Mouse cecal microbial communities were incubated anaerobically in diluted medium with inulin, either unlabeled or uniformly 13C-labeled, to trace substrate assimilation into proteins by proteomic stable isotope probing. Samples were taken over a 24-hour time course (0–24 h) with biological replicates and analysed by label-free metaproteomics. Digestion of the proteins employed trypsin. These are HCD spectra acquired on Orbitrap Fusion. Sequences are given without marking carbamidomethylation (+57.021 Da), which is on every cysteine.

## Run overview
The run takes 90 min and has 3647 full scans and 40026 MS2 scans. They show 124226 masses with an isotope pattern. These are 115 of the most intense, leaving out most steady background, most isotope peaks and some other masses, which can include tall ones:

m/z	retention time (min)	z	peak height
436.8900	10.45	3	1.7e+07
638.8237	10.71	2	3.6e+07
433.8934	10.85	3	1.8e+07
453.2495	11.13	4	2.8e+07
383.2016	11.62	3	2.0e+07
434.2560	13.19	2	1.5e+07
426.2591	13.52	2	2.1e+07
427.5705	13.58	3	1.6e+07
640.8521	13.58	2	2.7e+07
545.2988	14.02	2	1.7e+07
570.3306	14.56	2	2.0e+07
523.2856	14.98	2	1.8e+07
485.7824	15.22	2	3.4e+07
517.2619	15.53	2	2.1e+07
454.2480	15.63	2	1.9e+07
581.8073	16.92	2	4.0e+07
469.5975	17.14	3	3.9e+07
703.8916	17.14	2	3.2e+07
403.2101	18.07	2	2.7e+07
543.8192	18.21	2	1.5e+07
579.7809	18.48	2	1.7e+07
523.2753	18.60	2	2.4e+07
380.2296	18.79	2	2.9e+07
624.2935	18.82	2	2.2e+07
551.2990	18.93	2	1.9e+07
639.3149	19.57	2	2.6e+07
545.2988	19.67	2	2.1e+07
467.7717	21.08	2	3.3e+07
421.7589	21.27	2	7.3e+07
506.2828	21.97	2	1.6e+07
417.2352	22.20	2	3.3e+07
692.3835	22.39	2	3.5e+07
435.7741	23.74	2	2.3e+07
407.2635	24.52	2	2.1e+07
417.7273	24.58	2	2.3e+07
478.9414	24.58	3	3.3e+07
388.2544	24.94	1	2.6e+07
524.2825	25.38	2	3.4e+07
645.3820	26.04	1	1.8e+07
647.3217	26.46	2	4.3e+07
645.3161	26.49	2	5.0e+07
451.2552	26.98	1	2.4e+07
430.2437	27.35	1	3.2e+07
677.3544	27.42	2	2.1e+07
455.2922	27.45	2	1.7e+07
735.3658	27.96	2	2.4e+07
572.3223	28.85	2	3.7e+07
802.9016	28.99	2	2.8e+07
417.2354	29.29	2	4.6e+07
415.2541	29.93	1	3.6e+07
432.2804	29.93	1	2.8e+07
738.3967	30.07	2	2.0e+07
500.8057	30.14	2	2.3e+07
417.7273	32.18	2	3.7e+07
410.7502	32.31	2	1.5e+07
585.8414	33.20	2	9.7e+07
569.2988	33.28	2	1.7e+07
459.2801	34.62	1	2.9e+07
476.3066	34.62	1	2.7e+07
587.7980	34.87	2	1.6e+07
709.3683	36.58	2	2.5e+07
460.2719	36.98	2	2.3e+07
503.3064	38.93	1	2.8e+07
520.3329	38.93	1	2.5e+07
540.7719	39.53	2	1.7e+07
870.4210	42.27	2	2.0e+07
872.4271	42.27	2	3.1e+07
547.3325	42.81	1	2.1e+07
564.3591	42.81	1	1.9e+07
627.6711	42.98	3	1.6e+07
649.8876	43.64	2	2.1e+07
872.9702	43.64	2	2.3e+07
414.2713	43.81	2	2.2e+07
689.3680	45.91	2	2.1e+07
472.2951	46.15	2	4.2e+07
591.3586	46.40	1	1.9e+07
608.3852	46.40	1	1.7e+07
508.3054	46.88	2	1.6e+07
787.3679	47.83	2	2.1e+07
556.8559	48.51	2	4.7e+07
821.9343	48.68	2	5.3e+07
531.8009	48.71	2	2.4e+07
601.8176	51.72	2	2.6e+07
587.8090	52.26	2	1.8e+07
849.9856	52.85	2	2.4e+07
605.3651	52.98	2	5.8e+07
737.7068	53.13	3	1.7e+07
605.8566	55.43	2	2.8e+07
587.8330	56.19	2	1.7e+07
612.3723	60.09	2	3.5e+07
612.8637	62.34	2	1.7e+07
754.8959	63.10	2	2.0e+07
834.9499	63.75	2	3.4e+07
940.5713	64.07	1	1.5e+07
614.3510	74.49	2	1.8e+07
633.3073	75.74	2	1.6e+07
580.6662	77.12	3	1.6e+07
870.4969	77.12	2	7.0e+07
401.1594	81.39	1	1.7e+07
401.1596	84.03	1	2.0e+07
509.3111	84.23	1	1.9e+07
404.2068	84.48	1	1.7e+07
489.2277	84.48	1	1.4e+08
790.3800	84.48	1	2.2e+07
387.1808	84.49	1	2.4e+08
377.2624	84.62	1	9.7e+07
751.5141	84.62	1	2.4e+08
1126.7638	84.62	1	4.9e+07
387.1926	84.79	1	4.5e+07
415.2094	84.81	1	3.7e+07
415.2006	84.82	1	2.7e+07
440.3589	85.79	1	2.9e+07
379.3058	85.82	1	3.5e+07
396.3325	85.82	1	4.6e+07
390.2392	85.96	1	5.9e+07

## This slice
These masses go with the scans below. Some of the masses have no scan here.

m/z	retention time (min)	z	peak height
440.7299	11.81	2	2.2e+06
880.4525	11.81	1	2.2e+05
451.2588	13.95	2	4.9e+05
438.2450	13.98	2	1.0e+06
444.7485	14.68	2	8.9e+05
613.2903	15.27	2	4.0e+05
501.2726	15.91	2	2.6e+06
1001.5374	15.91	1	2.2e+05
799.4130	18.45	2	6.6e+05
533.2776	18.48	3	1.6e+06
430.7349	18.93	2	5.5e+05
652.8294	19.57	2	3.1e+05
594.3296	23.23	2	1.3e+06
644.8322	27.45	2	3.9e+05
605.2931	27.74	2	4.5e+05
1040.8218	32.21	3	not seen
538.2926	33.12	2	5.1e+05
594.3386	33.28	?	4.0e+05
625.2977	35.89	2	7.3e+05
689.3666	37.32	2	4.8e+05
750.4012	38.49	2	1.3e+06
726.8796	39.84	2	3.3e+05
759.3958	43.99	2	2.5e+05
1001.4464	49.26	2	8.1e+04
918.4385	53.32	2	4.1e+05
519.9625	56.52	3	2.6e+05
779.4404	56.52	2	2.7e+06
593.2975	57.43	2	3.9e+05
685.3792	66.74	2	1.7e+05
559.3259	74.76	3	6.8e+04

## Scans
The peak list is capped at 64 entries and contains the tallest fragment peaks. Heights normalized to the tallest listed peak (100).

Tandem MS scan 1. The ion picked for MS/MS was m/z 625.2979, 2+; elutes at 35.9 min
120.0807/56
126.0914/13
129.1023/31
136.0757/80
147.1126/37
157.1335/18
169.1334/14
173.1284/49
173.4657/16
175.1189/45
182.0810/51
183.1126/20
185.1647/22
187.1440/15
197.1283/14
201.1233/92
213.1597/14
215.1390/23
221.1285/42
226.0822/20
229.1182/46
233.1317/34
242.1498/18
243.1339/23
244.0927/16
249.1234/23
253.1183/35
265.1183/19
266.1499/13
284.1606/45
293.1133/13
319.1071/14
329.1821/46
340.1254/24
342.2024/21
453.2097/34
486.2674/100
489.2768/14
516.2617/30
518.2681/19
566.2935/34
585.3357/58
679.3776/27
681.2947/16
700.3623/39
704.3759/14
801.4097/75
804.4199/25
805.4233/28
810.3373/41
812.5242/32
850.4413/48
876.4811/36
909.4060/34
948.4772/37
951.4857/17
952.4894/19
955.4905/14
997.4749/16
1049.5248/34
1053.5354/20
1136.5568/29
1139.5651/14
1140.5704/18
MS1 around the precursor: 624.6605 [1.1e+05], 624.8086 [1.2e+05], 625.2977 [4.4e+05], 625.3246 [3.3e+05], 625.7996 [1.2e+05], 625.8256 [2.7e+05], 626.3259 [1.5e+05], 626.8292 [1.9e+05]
Peaks accounted for:
ion	m/z
y1 +Y	182.0810
y2 +A	253.1183
b3 +SDH	340.1254
b4 +I	453.2097
b5 +L	566.2935
b6 +I	679.3776
b9 +GGG	850.4413
b10 +M[Oxidation]	997.4749
immonium Y	136.0757
What it could be:
#1 SDHILIGGGM[Oxidation]AY 0.99

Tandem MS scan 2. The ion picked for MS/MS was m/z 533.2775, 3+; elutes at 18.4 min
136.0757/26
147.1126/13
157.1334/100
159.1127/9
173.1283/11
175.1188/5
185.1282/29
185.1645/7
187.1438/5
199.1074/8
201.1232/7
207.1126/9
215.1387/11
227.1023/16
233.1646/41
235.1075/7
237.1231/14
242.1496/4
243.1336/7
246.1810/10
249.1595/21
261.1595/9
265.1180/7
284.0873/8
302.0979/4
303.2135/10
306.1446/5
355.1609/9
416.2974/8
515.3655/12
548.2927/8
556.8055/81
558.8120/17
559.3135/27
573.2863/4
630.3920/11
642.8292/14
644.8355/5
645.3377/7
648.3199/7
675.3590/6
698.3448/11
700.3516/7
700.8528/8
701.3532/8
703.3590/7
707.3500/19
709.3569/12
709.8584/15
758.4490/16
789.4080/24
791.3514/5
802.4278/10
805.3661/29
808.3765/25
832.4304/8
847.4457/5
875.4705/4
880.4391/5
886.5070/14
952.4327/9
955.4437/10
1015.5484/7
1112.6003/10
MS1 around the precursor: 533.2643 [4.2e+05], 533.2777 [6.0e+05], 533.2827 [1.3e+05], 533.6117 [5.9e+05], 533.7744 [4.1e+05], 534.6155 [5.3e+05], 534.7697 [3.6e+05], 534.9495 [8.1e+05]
Peaks accounted for:
ion	m/z
y1 +K	147.1126
y2 +R	303.2135
y3 +I	416.2974
y4 +V	515.3655
y5 +D	630.3920
y6 +Q	758.4490
y7 +Q	886.5070
y8 +E	1015.5484
y9 +P	1112.6003
y9++	556.8055
y11++ +GD	642.8292
y12++ +E	707.3500
b2 +AL	185.1282
y9-NH3++	548.2927
y12-H2O++	698.3448
a2	157.1334
int. PE-CO	199.1074
int. LE-CO	215.1387
int. PE	227.1023
int. LE	243.1336
int. EGD-H2O	284.0873
int. EGD	302.0979
int. PEQ	355.1609
What it could be:
#1 ALEGDPEQQDVIRK 0.99

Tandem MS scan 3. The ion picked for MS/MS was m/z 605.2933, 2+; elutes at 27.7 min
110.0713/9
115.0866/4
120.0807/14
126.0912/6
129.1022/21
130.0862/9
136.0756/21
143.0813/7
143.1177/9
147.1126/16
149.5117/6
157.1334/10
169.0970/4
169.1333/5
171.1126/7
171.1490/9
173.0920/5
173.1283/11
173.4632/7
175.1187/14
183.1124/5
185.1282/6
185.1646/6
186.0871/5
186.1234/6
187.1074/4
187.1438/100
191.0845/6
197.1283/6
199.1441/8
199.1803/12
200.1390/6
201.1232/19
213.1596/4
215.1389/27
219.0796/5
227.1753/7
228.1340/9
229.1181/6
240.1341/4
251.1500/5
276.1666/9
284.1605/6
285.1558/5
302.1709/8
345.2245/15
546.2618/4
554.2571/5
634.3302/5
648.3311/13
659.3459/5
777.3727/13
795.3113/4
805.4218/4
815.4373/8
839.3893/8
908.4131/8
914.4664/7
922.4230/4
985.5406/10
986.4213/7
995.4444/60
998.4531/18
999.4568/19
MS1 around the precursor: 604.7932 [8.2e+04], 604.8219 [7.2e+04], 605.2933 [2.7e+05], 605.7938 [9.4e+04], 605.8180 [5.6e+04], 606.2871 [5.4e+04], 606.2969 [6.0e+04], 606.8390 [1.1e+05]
Peaks accounted for:
ion	m/z
y1 +R	175.1187
y3 +GL	345.2245
y6 +STD	648.3311
y7 +E	777.3727
y8 +M	908.4131
y9 +S	995.4444
b2 +TI	215.1389
b3 +S	302.1709
b2-H2O	197.1283
b3-H2O	284.1605
a2	187.1438
What it could be:
#1 TISMESTDGLR 0.99

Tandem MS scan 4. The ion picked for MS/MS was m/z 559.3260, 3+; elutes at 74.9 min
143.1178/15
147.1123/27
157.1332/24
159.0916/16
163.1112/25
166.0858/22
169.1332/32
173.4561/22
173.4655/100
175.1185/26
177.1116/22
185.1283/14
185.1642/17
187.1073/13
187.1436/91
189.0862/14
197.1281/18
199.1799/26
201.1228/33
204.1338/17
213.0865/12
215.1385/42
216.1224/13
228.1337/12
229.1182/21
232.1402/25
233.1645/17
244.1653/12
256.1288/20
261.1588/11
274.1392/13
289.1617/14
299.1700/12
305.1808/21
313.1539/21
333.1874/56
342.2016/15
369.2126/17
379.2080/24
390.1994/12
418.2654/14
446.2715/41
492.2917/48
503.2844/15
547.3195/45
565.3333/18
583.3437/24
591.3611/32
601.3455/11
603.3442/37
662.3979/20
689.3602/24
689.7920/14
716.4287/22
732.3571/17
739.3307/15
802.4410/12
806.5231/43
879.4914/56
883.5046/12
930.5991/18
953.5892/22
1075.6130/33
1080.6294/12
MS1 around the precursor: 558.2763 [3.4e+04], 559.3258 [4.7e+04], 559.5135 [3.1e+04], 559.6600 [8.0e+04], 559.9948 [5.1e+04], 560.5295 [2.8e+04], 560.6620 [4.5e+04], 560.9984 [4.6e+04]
Peaks accounted for:
ion	m/z
y1 +K	147.1123
y2 +G	204.1338
y3 +T	305.1808
y4 +L	418.2654
y6 +NA	603.3442
y7 +L	716.4287
y8 +Y	879.4914
y10 +PV	1075.6130
b2 +TL	215.1385
y2-NH3	187.1073
y4-NH3++	201.1228
b2-H2O	197.1281
b4-H2O	369.2126
b6-H2O	583.3437
a2	187.1436
int. TAT-H2O	256.1288
int. TAT	274.1392
int. LNA	299.1700
What it could be:
#1 TLTATLPVYLNALTGK 0.99

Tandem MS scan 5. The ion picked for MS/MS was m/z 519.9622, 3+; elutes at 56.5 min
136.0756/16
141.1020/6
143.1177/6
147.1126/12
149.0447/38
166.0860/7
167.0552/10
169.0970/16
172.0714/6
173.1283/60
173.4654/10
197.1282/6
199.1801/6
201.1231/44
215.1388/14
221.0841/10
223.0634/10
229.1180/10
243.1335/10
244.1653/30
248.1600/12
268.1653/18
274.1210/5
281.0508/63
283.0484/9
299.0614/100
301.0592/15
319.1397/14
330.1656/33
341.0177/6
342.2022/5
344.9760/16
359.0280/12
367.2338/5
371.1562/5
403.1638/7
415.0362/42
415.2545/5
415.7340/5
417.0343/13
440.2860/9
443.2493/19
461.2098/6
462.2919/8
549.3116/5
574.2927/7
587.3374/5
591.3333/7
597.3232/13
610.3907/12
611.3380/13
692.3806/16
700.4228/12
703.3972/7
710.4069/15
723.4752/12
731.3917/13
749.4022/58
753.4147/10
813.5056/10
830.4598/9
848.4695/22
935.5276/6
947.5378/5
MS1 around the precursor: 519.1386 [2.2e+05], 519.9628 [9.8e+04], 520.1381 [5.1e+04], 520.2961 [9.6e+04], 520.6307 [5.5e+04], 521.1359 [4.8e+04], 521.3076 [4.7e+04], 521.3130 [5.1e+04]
Peaks accounted for:
ion	m/z
y1 +K	147.1126
y2 +T	248.1600
y4 +TI	462.2919
y5 +E	591.3333
y6 +T	692.3806
y7 +G	749.4022
y8 +V	848.4695
y9 +V	947.5378
b2 +SL	201.1231
b3 +E	330.1656
b4 +I	443.2493
b6 +PA	611.3380
b7 +V	710.4069
y7-H2O	731.3917
y8-H2O	830.4598
y8-H2O++	415.7340
y11-H2O++	549.3116
a2	173.1283
a4	415.2545
int. PAV	268.1653
int. PAVV	367.2338
What it could be:
#1 SLEIPAVVGTETITK 0.99

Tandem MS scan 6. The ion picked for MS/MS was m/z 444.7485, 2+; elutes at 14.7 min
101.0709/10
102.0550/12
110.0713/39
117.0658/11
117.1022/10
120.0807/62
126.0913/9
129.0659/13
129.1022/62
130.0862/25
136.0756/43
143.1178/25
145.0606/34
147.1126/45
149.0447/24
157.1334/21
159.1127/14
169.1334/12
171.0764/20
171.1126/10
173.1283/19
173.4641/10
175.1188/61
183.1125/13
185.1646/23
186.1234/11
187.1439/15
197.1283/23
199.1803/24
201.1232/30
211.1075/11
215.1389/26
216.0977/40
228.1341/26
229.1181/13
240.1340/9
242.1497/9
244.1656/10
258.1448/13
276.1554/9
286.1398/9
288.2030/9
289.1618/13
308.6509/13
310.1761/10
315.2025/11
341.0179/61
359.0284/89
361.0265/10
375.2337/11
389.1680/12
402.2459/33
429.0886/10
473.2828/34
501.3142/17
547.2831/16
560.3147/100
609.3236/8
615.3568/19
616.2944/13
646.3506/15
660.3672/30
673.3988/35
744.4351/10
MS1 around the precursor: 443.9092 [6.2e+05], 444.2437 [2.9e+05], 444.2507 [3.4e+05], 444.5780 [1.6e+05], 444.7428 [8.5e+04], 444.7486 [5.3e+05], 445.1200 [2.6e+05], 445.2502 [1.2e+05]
Peaks accounted for:
ion	m/z
y1 +R	175.1188
y4 +GLQ	473.2828
y5 +S	560.3147
y6 +L	673.3988
y7 +A	744.4351
b2 +SG	145.0606
b3 +A	216.0977
a2	117.0658
int. LSG-H2O	240.1340
int. GAL	242.1497
int. LSG	258.1448
immonium Q	101.0709
What it could be:
#1 SGALSGLQR 0.80
Probable co-eluting peptide: GGHHLNVNVLNR, 3+, precursor 443.91. Ions: y2 289.1618, b4 389.1680, y3 402.2459, y4 501.3142, y5 615.3568, b6 616.2944

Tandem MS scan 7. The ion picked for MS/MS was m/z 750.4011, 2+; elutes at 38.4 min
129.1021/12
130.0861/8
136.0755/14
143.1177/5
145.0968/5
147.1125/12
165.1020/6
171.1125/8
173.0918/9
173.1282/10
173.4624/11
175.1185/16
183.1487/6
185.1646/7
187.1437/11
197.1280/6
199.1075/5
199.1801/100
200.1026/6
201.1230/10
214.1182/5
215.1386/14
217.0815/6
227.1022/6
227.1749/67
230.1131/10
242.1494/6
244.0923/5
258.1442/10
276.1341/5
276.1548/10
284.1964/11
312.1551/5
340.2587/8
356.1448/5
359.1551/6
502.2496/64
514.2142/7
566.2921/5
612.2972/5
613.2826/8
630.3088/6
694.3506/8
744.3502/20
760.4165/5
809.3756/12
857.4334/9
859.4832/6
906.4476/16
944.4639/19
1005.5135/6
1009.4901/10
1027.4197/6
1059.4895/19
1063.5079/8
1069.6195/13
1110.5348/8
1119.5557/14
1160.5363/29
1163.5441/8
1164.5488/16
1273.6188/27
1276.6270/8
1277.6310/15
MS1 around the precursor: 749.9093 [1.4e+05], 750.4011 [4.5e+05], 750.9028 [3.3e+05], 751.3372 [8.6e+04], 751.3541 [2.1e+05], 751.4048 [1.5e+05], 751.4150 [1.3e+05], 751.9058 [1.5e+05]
Peaks accounted for:
ion	m/z
y1 +K	147.1125
y2 +E	276.1548
y4 +PE	502.2496
y5 +Q	630.3088
y6 +N	744.3502
y7 +I	857.4334
y8 +S	944.4639
y9 +D	1059.4895
y10 +T	1160.5363
y11 +L	1273.6188
b2 +LI	227.1749
b3 +L	340.2587
y1-H2O	129.1021
y1-NH3	130.0861
y2-H2O	258.1442
y5-H2O	612.2972
y5-NH3	613.2826
a2	199.1801
int. SI-CO	173.1282
int. LT-CO	187.1437
int. LT-H2O	197.1280
int. PE-CO	199.1075
int. SI	201.1230
int. LT	215.1386
int. TD	217.0815
int. PE	227.1022
int. PEE	356.1448
What it could be:
#1 LILTDSINQPEEK 0.99
Probable co-eluting peptide: FQSSHHSTDITSLDQYVER, 3+, precursor 750.69. Ions: y1 175.1185, b2 276.1341, y4 566.2921, y5 694.3506, y6 809.3756, y8 1009.4901, b9 1027.4197, y9 1110.5348

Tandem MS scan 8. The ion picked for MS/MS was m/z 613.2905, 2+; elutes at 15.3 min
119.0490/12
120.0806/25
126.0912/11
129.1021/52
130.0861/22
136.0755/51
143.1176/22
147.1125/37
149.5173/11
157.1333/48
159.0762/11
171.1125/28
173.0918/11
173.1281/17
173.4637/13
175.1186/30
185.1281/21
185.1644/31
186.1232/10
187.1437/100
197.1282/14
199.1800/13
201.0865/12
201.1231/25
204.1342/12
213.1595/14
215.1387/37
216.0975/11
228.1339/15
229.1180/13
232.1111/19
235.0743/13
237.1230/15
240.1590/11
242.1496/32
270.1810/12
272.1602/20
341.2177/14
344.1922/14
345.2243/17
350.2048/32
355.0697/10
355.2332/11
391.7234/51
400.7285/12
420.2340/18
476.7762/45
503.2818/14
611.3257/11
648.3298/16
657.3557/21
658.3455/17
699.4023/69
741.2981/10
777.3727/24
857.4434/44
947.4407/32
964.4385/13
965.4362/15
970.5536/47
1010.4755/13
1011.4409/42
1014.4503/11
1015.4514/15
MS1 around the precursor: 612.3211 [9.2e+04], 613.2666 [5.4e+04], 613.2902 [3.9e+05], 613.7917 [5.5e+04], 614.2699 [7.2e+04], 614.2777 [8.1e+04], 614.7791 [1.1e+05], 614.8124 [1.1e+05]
Against scan 3, this peptide measures about 15.99 Da heavier. The peaks in common include that scan's b2, y1, y3, y6 and y7. Moved by the same mass: that scan's y9 to 1011.4409.
Peaks accounted for:
ion	m/z
y1 +R	175.1186
y3 +GL	345.2243
y6 +STD	648.3298
y7 +E	777.3727
y9 +SM[Oxidation]	1011.4409
b2 +TI	215.1387
y9-CH4SO	947.4407
b2-H2O	197.1282
a2	187.1437
What it could be:
#1 TISM[Oxidation]ESTDGLR 0.99

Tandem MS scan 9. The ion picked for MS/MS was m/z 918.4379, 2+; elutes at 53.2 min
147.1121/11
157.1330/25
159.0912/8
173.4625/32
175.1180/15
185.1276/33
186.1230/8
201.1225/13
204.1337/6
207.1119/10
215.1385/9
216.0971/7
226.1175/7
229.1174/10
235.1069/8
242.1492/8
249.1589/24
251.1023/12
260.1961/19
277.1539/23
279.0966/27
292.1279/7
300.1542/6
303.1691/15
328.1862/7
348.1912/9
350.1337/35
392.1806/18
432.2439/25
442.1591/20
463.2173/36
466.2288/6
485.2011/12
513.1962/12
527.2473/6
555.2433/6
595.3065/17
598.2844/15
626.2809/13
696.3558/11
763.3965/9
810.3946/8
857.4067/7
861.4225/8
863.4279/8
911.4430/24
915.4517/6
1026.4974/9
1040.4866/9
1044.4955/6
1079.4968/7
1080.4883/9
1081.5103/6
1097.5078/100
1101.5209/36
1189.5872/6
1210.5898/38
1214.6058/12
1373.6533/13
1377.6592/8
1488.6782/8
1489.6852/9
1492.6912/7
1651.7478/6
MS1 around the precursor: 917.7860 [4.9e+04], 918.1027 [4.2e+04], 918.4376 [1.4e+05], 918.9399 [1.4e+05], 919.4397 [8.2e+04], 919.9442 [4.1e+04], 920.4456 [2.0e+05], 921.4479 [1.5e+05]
Peaks accounted for:
ion	m/z
y1 +K	147.1121
y2 +L	260.1961
y4 +GD	432.2439
y5 +Y	595.3065
y6 +T	696.3558
y7 +N	810.3946
y8 +T	911.4430
y9 +E	1040.4866
y10 +G	1097.5078
y11 +L	1210.5898
y12 +Y	1373.6533
y13 +D	1488.6782
y14 +Y	1651.7478
b2 +IA	185.1276
b3 +Y	348.1912
b4 +D	463.2173
b5 +Y	626.2809
y10-H2O	1079.4968
y10-NH3	1080.4883
a2	157.1330
a5	598.2844
int. DL-CO	201.1225
int. AY-CO	207.1119
int. TN	216.0971
int. DL	229.1174
int. AY	235.1069
int. YL-CO	249.1589
int. YD-CO	251.1023
int. YL	277.1539
int. YD	279.0966
int. LGE	300.1542
int. AYD	350.1337
int. DYL	392.1806
int. YDY	442.1591
int. AYDY	513.1962
int. YDYL	555.2433
y13 isotope	1489.6852
What it could be:
#1 IAYDYLGETNTYGDLK 0.99

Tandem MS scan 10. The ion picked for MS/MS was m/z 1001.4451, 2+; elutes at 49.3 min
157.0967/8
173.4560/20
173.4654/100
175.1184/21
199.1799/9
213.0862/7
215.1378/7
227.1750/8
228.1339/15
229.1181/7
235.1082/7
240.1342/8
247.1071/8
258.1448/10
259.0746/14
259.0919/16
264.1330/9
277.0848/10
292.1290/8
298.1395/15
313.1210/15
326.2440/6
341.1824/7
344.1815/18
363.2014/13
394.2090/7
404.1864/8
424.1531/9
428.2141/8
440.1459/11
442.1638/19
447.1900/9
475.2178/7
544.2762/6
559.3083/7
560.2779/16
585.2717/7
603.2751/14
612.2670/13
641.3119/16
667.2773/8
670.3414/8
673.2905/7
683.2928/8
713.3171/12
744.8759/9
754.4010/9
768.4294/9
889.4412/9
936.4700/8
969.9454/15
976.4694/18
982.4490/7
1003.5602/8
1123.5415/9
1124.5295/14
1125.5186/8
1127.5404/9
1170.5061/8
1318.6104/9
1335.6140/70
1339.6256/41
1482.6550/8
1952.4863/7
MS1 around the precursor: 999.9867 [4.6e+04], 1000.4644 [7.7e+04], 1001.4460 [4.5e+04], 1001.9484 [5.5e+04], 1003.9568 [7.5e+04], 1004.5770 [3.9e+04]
Peaks accounted for:
ion	m/z
y1 +R	175.1184
y3 +ND	404.1864
y5 +GV	560.2779
y8 +ESL	889.4412
y9 +S	976.4694
y10 +F	1123.5415
y12 +PD	1335.6140
y13 +M[Oxidation]	1482.6550
b2 +VG	157.0967
b3 +A	228.1339
b6 +YEM[Oxidation]	667.2773
b6-CH4SO	603.2751
int. SLG-H2O	240.1342
int. SLG	258.1448
int. GAY	292.1290
int. YEM[Oxidation]	440.1459
int. PDFS	447.1900
What it could be:
#1 VGAYEM[Oxidation]PDFSESLGVNDR 0.99

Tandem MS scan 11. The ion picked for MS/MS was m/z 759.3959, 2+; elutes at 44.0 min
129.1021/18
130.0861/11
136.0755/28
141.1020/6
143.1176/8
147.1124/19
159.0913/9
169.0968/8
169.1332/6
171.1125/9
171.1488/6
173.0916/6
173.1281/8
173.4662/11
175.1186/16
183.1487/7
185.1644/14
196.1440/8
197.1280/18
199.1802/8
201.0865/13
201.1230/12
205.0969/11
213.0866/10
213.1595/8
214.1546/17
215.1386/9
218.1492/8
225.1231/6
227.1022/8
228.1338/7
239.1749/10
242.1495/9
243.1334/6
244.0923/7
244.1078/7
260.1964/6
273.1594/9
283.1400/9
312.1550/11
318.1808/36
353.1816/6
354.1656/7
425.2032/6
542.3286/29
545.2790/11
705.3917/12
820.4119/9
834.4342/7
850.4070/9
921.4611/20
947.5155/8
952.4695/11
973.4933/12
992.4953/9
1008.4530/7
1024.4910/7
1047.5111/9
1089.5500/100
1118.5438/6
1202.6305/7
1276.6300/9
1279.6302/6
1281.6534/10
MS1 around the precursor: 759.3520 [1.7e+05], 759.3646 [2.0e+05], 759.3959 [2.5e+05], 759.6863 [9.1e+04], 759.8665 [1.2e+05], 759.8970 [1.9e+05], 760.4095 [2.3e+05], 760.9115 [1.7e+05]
Peaks accounted for:
ion	m/z
y1 +K	147.1124
y2 +I	260.1964
y5 +PGQ	542.3286
y6 +Y	705.3917
y7 +E	834.4342
y8 +L	947.5155
y11 +EAE	1276.6300
b2 +QI	242.1495
y1-H2O	129.1021
y1-NH3	130.0861
b2-NH3	225.1231
b3-H2O	353.1816
b3-NH3	354.1656
b4-NH3	425.2032
a2	214.1546
int. PGQ	283.1400
immonium Y	136.0755
What it could be:
#1 QIEAELEYPGQIK 0.99

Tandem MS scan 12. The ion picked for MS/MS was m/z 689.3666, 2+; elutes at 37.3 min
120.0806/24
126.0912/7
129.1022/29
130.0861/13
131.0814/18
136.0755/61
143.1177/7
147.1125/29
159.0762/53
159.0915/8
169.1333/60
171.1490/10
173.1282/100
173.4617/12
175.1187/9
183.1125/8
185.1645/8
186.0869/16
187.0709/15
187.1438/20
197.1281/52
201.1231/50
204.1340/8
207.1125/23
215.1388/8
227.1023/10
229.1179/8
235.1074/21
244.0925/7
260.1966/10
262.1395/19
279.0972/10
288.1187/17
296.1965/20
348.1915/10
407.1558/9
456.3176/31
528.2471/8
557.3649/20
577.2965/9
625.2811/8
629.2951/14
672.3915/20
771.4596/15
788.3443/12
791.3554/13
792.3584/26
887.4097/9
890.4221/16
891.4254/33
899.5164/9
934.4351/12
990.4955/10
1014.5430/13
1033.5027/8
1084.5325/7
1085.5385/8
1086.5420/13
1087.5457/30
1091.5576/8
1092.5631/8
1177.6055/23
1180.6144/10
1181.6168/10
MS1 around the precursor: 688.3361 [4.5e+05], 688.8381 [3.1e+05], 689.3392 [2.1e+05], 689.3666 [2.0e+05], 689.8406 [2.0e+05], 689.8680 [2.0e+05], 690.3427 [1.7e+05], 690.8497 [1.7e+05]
Peaks accounted for:
ion	m/z
y1 +K	147.1125
y2 +I	260.1966
y4 +PV	456.3176
y5 +T	557.3649
y6 +D	672.3915
y7 +V	771.4596
y8 +Q	899.5164
y9 +D	1014.5430
y10 +Y	1177.6055
b2 +TV	201.1231
y1-H2O	129.1022
y1-NH3	130.0861
b2-H2O	183.1125
a2	173.1282
int. YDQ	407.1558
immonium Y	136.0755
What it could be:
#1 TVYDQVDTPVIK 0.99

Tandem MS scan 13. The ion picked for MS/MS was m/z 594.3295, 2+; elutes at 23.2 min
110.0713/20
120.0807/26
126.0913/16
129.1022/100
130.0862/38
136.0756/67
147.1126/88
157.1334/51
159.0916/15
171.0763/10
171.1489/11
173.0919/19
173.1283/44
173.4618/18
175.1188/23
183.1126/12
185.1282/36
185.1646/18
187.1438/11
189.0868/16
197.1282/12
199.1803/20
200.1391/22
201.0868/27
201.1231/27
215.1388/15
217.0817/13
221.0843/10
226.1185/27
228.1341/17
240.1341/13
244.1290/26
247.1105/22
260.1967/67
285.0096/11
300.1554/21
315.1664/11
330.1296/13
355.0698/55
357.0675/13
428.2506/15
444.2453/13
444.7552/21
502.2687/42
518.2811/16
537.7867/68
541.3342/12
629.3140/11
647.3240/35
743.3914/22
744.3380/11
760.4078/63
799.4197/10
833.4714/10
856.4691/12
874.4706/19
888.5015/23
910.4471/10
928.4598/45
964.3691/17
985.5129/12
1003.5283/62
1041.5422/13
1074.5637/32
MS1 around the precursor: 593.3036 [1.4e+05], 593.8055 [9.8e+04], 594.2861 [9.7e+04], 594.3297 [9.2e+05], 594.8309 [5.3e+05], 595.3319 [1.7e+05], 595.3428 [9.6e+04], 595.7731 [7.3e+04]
Peaks accounted for: -
What it could be: unassigned

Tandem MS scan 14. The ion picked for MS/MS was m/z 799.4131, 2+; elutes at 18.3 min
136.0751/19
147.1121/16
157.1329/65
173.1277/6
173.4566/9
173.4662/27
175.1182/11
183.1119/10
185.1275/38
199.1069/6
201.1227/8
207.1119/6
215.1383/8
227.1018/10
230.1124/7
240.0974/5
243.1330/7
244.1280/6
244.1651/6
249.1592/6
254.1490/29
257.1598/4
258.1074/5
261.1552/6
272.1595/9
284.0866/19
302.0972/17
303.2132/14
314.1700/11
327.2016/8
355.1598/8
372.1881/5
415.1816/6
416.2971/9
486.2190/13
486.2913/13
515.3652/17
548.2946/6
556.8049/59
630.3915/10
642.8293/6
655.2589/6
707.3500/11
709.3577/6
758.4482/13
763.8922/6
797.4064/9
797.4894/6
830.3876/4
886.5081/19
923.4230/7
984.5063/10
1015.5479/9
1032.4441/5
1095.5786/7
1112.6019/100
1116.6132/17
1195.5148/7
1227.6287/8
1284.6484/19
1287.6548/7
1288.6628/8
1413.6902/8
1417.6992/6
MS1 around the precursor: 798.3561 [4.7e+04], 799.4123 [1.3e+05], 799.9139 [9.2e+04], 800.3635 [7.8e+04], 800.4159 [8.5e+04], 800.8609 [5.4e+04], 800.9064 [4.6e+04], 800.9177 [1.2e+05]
Same neutral mass as scan 2, in a different charge state and at about the same time. The peaks in common include that scan's y5, y6, y7, y8, y9, y9++, y11++ and y12++.
Peaks accounted for:
ion	m/z
y1 +K	147.1121
y2 +R	303.2132
y3 +I	416.2971
y4 +V	515.3652
y5 +D	630.3915
y6 +Q	758.4482
y7 +Q	886.5081
y8 +E	1015.5479
y9 +P	1112.6019
y9++	556.8049
y10 +D	1227.6287
y11 +G	1284.6484
y11++	642.8293
y12 +E	1413.6902
y12++	707.3500
y13++ +L	763.8922
b2 +AL	185.1275
b3 +E	314.1700
b5 +GD	486.2190
y9-NH3	1095.5786
y9-NH3++	548.2946
a2	157.1329
int. PE-CO	199.1069
int. LE-CO	215.1383
int. PE	227.1018
int. EQ-CO	230.1124
int. EQ-H2O	240.0974
int. LE	243.1330
int. EQ	258.1074
int. EGD-H2O	284.0866
int. EGD	302.0972
int. PEQ	355.1598
int. LEGD	415.1816
What it could be:
#1 ALEGDPEQQDVIRK 0.99

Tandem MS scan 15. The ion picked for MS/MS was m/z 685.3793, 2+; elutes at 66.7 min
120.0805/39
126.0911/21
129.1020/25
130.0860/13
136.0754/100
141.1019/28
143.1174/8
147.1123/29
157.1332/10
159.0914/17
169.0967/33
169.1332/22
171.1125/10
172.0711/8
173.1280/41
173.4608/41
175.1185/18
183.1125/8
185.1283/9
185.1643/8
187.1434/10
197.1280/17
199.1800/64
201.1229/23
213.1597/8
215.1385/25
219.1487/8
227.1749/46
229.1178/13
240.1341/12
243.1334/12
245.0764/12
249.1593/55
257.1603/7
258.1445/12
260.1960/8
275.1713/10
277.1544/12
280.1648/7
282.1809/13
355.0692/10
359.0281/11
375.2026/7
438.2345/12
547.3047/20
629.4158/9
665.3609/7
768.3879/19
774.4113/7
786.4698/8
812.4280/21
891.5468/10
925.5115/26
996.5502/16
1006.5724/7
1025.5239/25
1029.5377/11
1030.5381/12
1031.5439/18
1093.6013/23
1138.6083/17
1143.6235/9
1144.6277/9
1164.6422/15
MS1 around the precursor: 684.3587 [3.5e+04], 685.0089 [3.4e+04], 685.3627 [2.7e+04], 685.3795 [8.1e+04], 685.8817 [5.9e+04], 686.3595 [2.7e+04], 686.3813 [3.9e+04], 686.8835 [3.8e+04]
Peaks accounted for:
ion	m/z
y1 +K	147.1123
y2 +Q	275.1713
y3 +Y	438.2345
y5 +NL	665.3609
y6 +F	812.4280
y7 +L	925.5115
y8 +A	996.5502
y9 +P	1093.6013
y9++	547.3047
b2 +LY	277.1544
y1-H2O	129.1020
y1-NH3	130.0860
y2-H2O	257.1603
y2-NH3	258.1445
a2	249.1593
int. PAL	282.1809
int. LFN	375.2026
immonium F	120.0805
immonium Y	136.0754
What it could be:
#1 LYPALFNLYQK 0.99

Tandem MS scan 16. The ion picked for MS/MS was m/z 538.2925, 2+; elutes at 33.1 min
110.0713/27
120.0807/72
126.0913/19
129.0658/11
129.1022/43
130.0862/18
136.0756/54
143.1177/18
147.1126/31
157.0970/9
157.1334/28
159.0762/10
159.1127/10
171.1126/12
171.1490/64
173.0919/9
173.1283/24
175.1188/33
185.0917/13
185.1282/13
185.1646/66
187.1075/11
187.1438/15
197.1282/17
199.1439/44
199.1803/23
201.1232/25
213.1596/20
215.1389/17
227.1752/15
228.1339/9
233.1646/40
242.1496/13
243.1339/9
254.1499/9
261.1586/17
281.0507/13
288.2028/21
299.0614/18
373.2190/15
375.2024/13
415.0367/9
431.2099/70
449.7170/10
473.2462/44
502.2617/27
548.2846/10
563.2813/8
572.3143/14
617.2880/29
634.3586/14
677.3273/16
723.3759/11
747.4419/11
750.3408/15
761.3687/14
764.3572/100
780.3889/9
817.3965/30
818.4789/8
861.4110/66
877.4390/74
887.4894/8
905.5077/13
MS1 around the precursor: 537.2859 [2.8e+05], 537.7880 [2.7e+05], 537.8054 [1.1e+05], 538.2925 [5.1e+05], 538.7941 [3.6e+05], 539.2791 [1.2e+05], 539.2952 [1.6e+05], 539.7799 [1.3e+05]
Peaks accounted for:
ion	m/z
y1 +R	175.1188
y3 +PT	373.2190
y4 +E	502.2617
y5 +D	617.2880
y6 +F	764.3572
y7 +I	877.4390
b2 +VV	199.1439
a2	171.1490
immonium F	120.0807
What it could be:
#1 VVIFDEPTR 0.99

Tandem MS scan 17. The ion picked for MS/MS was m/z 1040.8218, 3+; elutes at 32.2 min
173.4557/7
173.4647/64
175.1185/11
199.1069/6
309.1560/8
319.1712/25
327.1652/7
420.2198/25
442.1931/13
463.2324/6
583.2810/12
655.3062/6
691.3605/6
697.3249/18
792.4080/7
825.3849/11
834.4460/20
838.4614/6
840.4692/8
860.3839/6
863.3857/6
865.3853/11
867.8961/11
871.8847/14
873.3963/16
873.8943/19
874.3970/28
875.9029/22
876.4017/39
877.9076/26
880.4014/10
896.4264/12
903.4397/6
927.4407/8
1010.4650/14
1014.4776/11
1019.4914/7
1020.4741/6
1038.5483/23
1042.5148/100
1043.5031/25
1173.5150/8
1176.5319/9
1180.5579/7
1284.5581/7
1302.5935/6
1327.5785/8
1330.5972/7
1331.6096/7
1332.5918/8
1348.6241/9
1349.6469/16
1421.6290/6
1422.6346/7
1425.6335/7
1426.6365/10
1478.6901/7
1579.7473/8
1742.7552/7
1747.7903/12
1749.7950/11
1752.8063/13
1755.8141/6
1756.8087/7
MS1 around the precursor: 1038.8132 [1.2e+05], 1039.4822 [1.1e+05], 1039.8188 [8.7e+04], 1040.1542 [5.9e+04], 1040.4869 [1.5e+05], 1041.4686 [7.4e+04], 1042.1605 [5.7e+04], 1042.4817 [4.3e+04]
Peaks accounted for:
ion	m/z
y1 +R	175.1185
y3 +GS	319.1712
y4 +T	420.2198
y5 +Y	583.2810
y6 +N	697.3249
y7 +Q	825.3849
y8 +A	896.4264
y9 +N	1010.4650
y10 +Y	1173.5150
y15	1742.7552
y15++	871.8847
y11-NH3	1284.5581
y15-NH3++	863.3857
b5-NH3	442.1931
int. PTQ-H2O	309.1560
int. PTQ	327.1652
What it could be:
#1 GNVTSNINSTNSSVPTQDQYNAQNYTGSR as its M+3 isotope 0.50
#2 GN[Deamidated]VTSNINSTNSSVPTQDQYNAQNYTGSR as its M+2 isotope 0.25
#3 GNVTSNIN[Deamidated]STNSSVPTQDQYNAQNYTGSR as its M+2 isotope 0.05
#4 GNVTSNINSTN[Deamidated]SSVPTQDQYNAQNYTGSR as its M+2 isotope 0.05

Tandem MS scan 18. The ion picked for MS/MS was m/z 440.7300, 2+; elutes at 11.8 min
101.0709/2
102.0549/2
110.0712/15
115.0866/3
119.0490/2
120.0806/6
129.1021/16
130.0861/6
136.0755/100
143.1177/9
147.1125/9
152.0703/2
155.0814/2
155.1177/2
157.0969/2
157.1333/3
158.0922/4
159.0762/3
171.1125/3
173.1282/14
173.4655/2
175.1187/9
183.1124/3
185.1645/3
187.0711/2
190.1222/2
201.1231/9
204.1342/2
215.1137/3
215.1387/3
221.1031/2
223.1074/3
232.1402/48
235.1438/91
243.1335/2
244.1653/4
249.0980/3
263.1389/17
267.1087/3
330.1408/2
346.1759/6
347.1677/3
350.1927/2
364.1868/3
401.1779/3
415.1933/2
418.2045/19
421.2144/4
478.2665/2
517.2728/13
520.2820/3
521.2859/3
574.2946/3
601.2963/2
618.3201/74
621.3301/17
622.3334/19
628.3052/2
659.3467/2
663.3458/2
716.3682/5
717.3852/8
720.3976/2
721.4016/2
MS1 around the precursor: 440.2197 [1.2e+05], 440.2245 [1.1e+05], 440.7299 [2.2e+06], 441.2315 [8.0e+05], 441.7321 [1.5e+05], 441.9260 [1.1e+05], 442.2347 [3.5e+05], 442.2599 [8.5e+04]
Peaks accounted for:
ion	m/z
y1 +R	175.1187
y2 +G	232.1402
y3 +D	347.1677
y4 +A	418.2045
y5 +V	517.2728
y6 +T	618.3201
y7 +V	717.3852
b2 +YV	263.1389
b3 +T	364.1868
y1-NH3	158.0922
y2-NH3	215.1137
y3-NH3	330.1408
y4-NH3	401.1779
y6-NH3	601.2963
y7-H2O++	350.1927
b3-H2O	346.1759
a2	235.1438
int. VA-CO	143.1177
int. AD-CO	159.0762
int. VA	171.1125
int. VT-CO	173.1282
int. VT-H2O	183.1124
int. AD	187.0711
int. VT	201.1231
immonium Y	136.0755
What it could be:
#1 YVTVADGR 0.99

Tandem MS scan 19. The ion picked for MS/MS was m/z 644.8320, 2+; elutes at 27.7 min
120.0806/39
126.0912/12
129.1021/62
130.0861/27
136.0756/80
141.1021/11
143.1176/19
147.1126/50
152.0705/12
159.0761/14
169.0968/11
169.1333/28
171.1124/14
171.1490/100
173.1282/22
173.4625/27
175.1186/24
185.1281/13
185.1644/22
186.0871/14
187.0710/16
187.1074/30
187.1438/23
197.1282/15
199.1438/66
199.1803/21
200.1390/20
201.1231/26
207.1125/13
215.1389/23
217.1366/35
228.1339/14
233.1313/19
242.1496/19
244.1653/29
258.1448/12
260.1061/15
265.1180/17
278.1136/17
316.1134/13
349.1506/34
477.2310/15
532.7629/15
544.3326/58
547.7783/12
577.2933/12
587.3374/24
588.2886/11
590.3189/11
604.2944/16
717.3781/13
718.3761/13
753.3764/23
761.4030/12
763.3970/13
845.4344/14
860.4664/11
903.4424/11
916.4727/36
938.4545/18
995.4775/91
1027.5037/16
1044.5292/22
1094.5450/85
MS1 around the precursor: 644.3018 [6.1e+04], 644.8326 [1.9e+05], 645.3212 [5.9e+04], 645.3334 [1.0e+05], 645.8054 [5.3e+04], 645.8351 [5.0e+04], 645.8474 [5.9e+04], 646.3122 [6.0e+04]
Peaks accounted for:
ion	m/z
y1 +K	147.1126
y6	604.2944
y7 +L	717.3781
y8 +Q	845.4344
y9 +A	916.4727
y10 +Q	1044.5292
y11++ +M	588.2886
y1-H2O	129.1021
y1-NH3	130.0861
y10-NH3	1027.5037
a2	217.1366
What it could be:
#1 IMQAQLDADGVK 0.90

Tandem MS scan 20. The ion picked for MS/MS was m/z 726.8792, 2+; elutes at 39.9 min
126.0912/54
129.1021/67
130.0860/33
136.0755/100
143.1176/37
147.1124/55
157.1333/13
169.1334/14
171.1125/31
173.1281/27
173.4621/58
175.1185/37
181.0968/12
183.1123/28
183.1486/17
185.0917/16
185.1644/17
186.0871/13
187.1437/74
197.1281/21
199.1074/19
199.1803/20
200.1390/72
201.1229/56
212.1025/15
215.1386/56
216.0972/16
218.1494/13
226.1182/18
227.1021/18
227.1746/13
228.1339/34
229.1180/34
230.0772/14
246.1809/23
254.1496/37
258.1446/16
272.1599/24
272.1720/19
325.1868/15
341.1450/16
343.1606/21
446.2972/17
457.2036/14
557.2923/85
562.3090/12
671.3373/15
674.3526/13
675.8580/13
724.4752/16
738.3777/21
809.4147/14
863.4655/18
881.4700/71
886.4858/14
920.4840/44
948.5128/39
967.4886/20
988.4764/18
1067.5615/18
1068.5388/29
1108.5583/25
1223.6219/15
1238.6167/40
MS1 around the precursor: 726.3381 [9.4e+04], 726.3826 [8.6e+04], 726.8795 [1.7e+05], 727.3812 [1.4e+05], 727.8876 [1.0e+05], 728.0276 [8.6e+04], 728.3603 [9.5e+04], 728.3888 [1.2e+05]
Peaks accounted for:
ion	m/z
y1 +K	147.1124
y2 +V	246.1809
y4 +SI	446.2972
y8	863.4655
y9 +G	920.4840
y10 +F	1067.5615
y13 +GGG	1238.6167
b2 +IT	215.1386
b3 +G	272.1599
y1-H2O	129.1021
y1-NH3	130.0860
b2-H2O	197.1281
b3-H2O	254.1496
a2	187.1437
int. TGG	216.0972
What it could be:
#1 ITGGGFGGCTVSIVK 0.99

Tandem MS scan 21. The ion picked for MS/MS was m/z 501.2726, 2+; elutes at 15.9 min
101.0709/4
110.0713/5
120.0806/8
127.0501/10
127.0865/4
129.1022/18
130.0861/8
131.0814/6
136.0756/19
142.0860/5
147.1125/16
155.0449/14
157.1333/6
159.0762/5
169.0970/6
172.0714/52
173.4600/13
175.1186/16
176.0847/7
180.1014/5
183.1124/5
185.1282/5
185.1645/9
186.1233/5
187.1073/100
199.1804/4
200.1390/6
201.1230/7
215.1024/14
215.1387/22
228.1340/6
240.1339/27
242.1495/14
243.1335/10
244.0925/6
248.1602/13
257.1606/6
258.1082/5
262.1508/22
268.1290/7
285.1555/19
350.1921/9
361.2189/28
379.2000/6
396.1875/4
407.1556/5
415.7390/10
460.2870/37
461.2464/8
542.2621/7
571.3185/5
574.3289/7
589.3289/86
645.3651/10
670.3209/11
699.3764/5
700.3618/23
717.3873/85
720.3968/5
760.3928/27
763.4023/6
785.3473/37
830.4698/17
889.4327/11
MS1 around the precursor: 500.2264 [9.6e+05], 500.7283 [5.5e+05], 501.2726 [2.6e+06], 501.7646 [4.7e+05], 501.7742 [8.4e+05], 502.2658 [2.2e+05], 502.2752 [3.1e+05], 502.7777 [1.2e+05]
Peaks accounted for:
ion	m/z
y1 +R	175.1186
y2 +S	262.1508
y3 +V	361.2189
y4 +V	460.2870
y5 +E	589.3289
y6 +Q	717.3873
y7 +I	830.4698
y7++	415.7390
b2 +GN	172.0714
b3 +I	285.1555
y5-H2O	571.3185
y6-H2O	699.3764
y6-NH3	700.3618
y6-H2O++	350.1921
b2-NH3	155.0449
b3-NH3	268.1290
b4-NH3	396.1875
a3	257.1606
int. VS-H2O	169.0970
int. VS	187.1073
int. NI-CO	200.1390
int. NI	228.1340
int. IQ	242.1495
int. QE	258.1082
immonium Q	101.0709
What it could be:
#1 GNIQEVVSR 0.99

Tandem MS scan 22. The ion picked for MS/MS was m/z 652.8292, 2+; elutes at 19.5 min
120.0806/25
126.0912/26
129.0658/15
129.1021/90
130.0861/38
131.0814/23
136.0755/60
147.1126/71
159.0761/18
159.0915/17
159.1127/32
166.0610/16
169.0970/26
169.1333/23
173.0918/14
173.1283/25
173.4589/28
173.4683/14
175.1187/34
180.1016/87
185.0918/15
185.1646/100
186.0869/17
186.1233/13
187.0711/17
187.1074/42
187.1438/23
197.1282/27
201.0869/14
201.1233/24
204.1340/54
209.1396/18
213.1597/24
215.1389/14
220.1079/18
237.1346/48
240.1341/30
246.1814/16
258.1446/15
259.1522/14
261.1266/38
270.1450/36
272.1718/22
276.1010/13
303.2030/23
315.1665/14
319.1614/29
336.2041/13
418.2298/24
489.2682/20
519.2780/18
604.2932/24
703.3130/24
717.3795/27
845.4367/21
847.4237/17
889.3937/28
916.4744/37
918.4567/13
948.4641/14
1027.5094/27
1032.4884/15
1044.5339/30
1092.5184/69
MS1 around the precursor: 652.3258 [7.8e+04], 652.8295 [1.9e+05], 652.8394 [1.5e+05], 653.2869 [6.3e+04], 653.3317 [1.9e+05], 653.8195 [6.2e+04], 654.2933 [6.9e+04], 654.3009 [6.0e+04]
Against scan 19, the neutral mass is about 15.99 Da heavier. Recurring here: that scan's y1, y6, y7, y8, y9 and y10.
Peaks accounted for:
ion	m/z
y1 +K	147.1126
y2 +V	246.1814
y3 +G	303.2030
y4 +D	418.2298
y5 +A	489.2682
y6 +D	604.2932
y7 +L	717.3795
y8 +Q	845.4367
y9 +A	916.4744
y10 +Q	1044.5339
b2 +IM[Oxidation]	261.1266
y1-H2O	129.1021
y1-NH3	130.0861
y10-NH3	1027.5094
b2-CH4SO	197.1282
What it could be:
#1 IM[Oxidation]QAQLDADGVK 0.99

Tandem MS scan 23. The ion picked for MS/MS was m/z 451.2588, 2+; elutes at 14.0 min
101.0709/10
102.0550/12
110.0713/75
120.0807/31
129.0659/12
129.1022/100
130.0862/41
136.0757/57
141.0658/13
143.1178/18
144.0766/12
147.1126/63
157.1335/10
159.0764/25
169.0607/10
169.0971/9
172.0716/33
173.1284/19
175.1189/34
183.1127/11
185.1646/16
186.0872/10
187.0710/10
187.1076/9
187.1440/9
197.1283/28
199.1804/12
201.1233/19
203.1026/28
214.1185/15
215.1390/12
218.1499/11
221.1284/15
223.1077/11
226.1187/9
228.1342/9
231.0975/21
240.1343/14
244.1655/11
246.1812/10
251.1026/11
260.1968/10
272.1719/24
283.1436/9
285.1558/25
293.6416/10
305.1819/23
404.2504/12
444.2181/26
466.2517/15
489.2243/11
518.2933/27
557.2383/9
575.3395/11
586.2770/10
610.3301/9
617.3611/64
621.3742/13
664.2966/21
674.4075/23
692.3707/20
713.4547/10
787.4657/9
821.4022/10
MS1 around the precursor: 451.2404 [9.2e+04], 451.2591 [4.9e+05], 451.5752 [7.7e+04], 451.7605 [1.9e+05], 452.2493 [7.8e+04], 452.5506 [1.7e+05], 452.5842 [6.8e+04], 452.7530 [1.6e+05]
Peaks accounted for:
ion	m/z
y1 +K	147.1126
y2 +A	218.1499
y3 +S	305.1819
y4 +V	404.2504
y5 +N	518.2933
y6 +V	617.3611
y8 +GI	787.4657
b2 +NG	172.0716
b3 +I	285.1558
y1-H2O	129.1022
y1-NH3	130.0862
y2-NH3	201.1233
a2	144.0766
What it could be:
#1 NGIVNVSAK 0.99

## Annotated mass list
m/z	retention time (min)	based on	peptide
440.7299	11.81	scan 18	YVTVADGR
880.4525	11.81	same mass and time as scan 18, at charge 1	YVTVADGR
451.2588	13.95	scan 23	NGIVNVSAK
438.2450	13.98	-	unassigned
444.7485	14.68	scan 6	SGALSGLQR (uncertain)
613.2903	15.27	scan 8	TISM[Oxidation]ESTDGLR
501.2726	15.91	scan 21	GNIQEVVSR
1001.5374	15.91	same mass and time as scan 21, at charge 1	GNIQEVVSR
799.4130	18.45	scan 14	ALEGDPEQQDVIRK
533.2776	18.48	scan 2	ALEGDPEQQDVIRK
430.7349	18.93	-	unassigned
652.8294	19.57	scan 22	IM[Oxidation]QAQLDADGVK
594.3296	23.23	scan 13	unassigned
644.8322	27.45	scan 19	IMQAQLDADGVK
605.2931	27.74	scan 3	TISMESTDGLR
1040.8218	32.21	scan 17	GNVTSNINSTNSSVPTQDQYNAQNYTGSR as its M+3 isotope (uncertain)
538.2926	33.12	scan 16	VVIFDEPTR
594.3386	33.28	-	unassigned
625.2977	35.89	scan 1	SDHILIGGGM[Oxidation]AY
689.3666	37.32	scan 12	TVYDQVDTPVIK
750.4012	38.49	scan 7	LILTDSINQPEEK
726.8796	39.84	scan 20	ITGGGFGGCTVSIVK
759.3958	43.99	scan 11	QIEAELEYPGQIK
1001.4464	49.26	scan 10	VGAYEM[Oxidation]PDFSESLGVNDR
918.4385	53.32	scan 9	IAYDYLGETNTYGDLK
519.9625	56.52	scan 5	SLEIPAVVGTETITK
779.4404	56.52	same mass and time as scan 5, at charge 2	SLEIPAVVGTETITK
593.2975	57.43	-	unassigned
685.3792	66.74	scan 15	LYPALFNLYQK
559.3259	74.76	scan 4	TLTATLPVYLNALTGK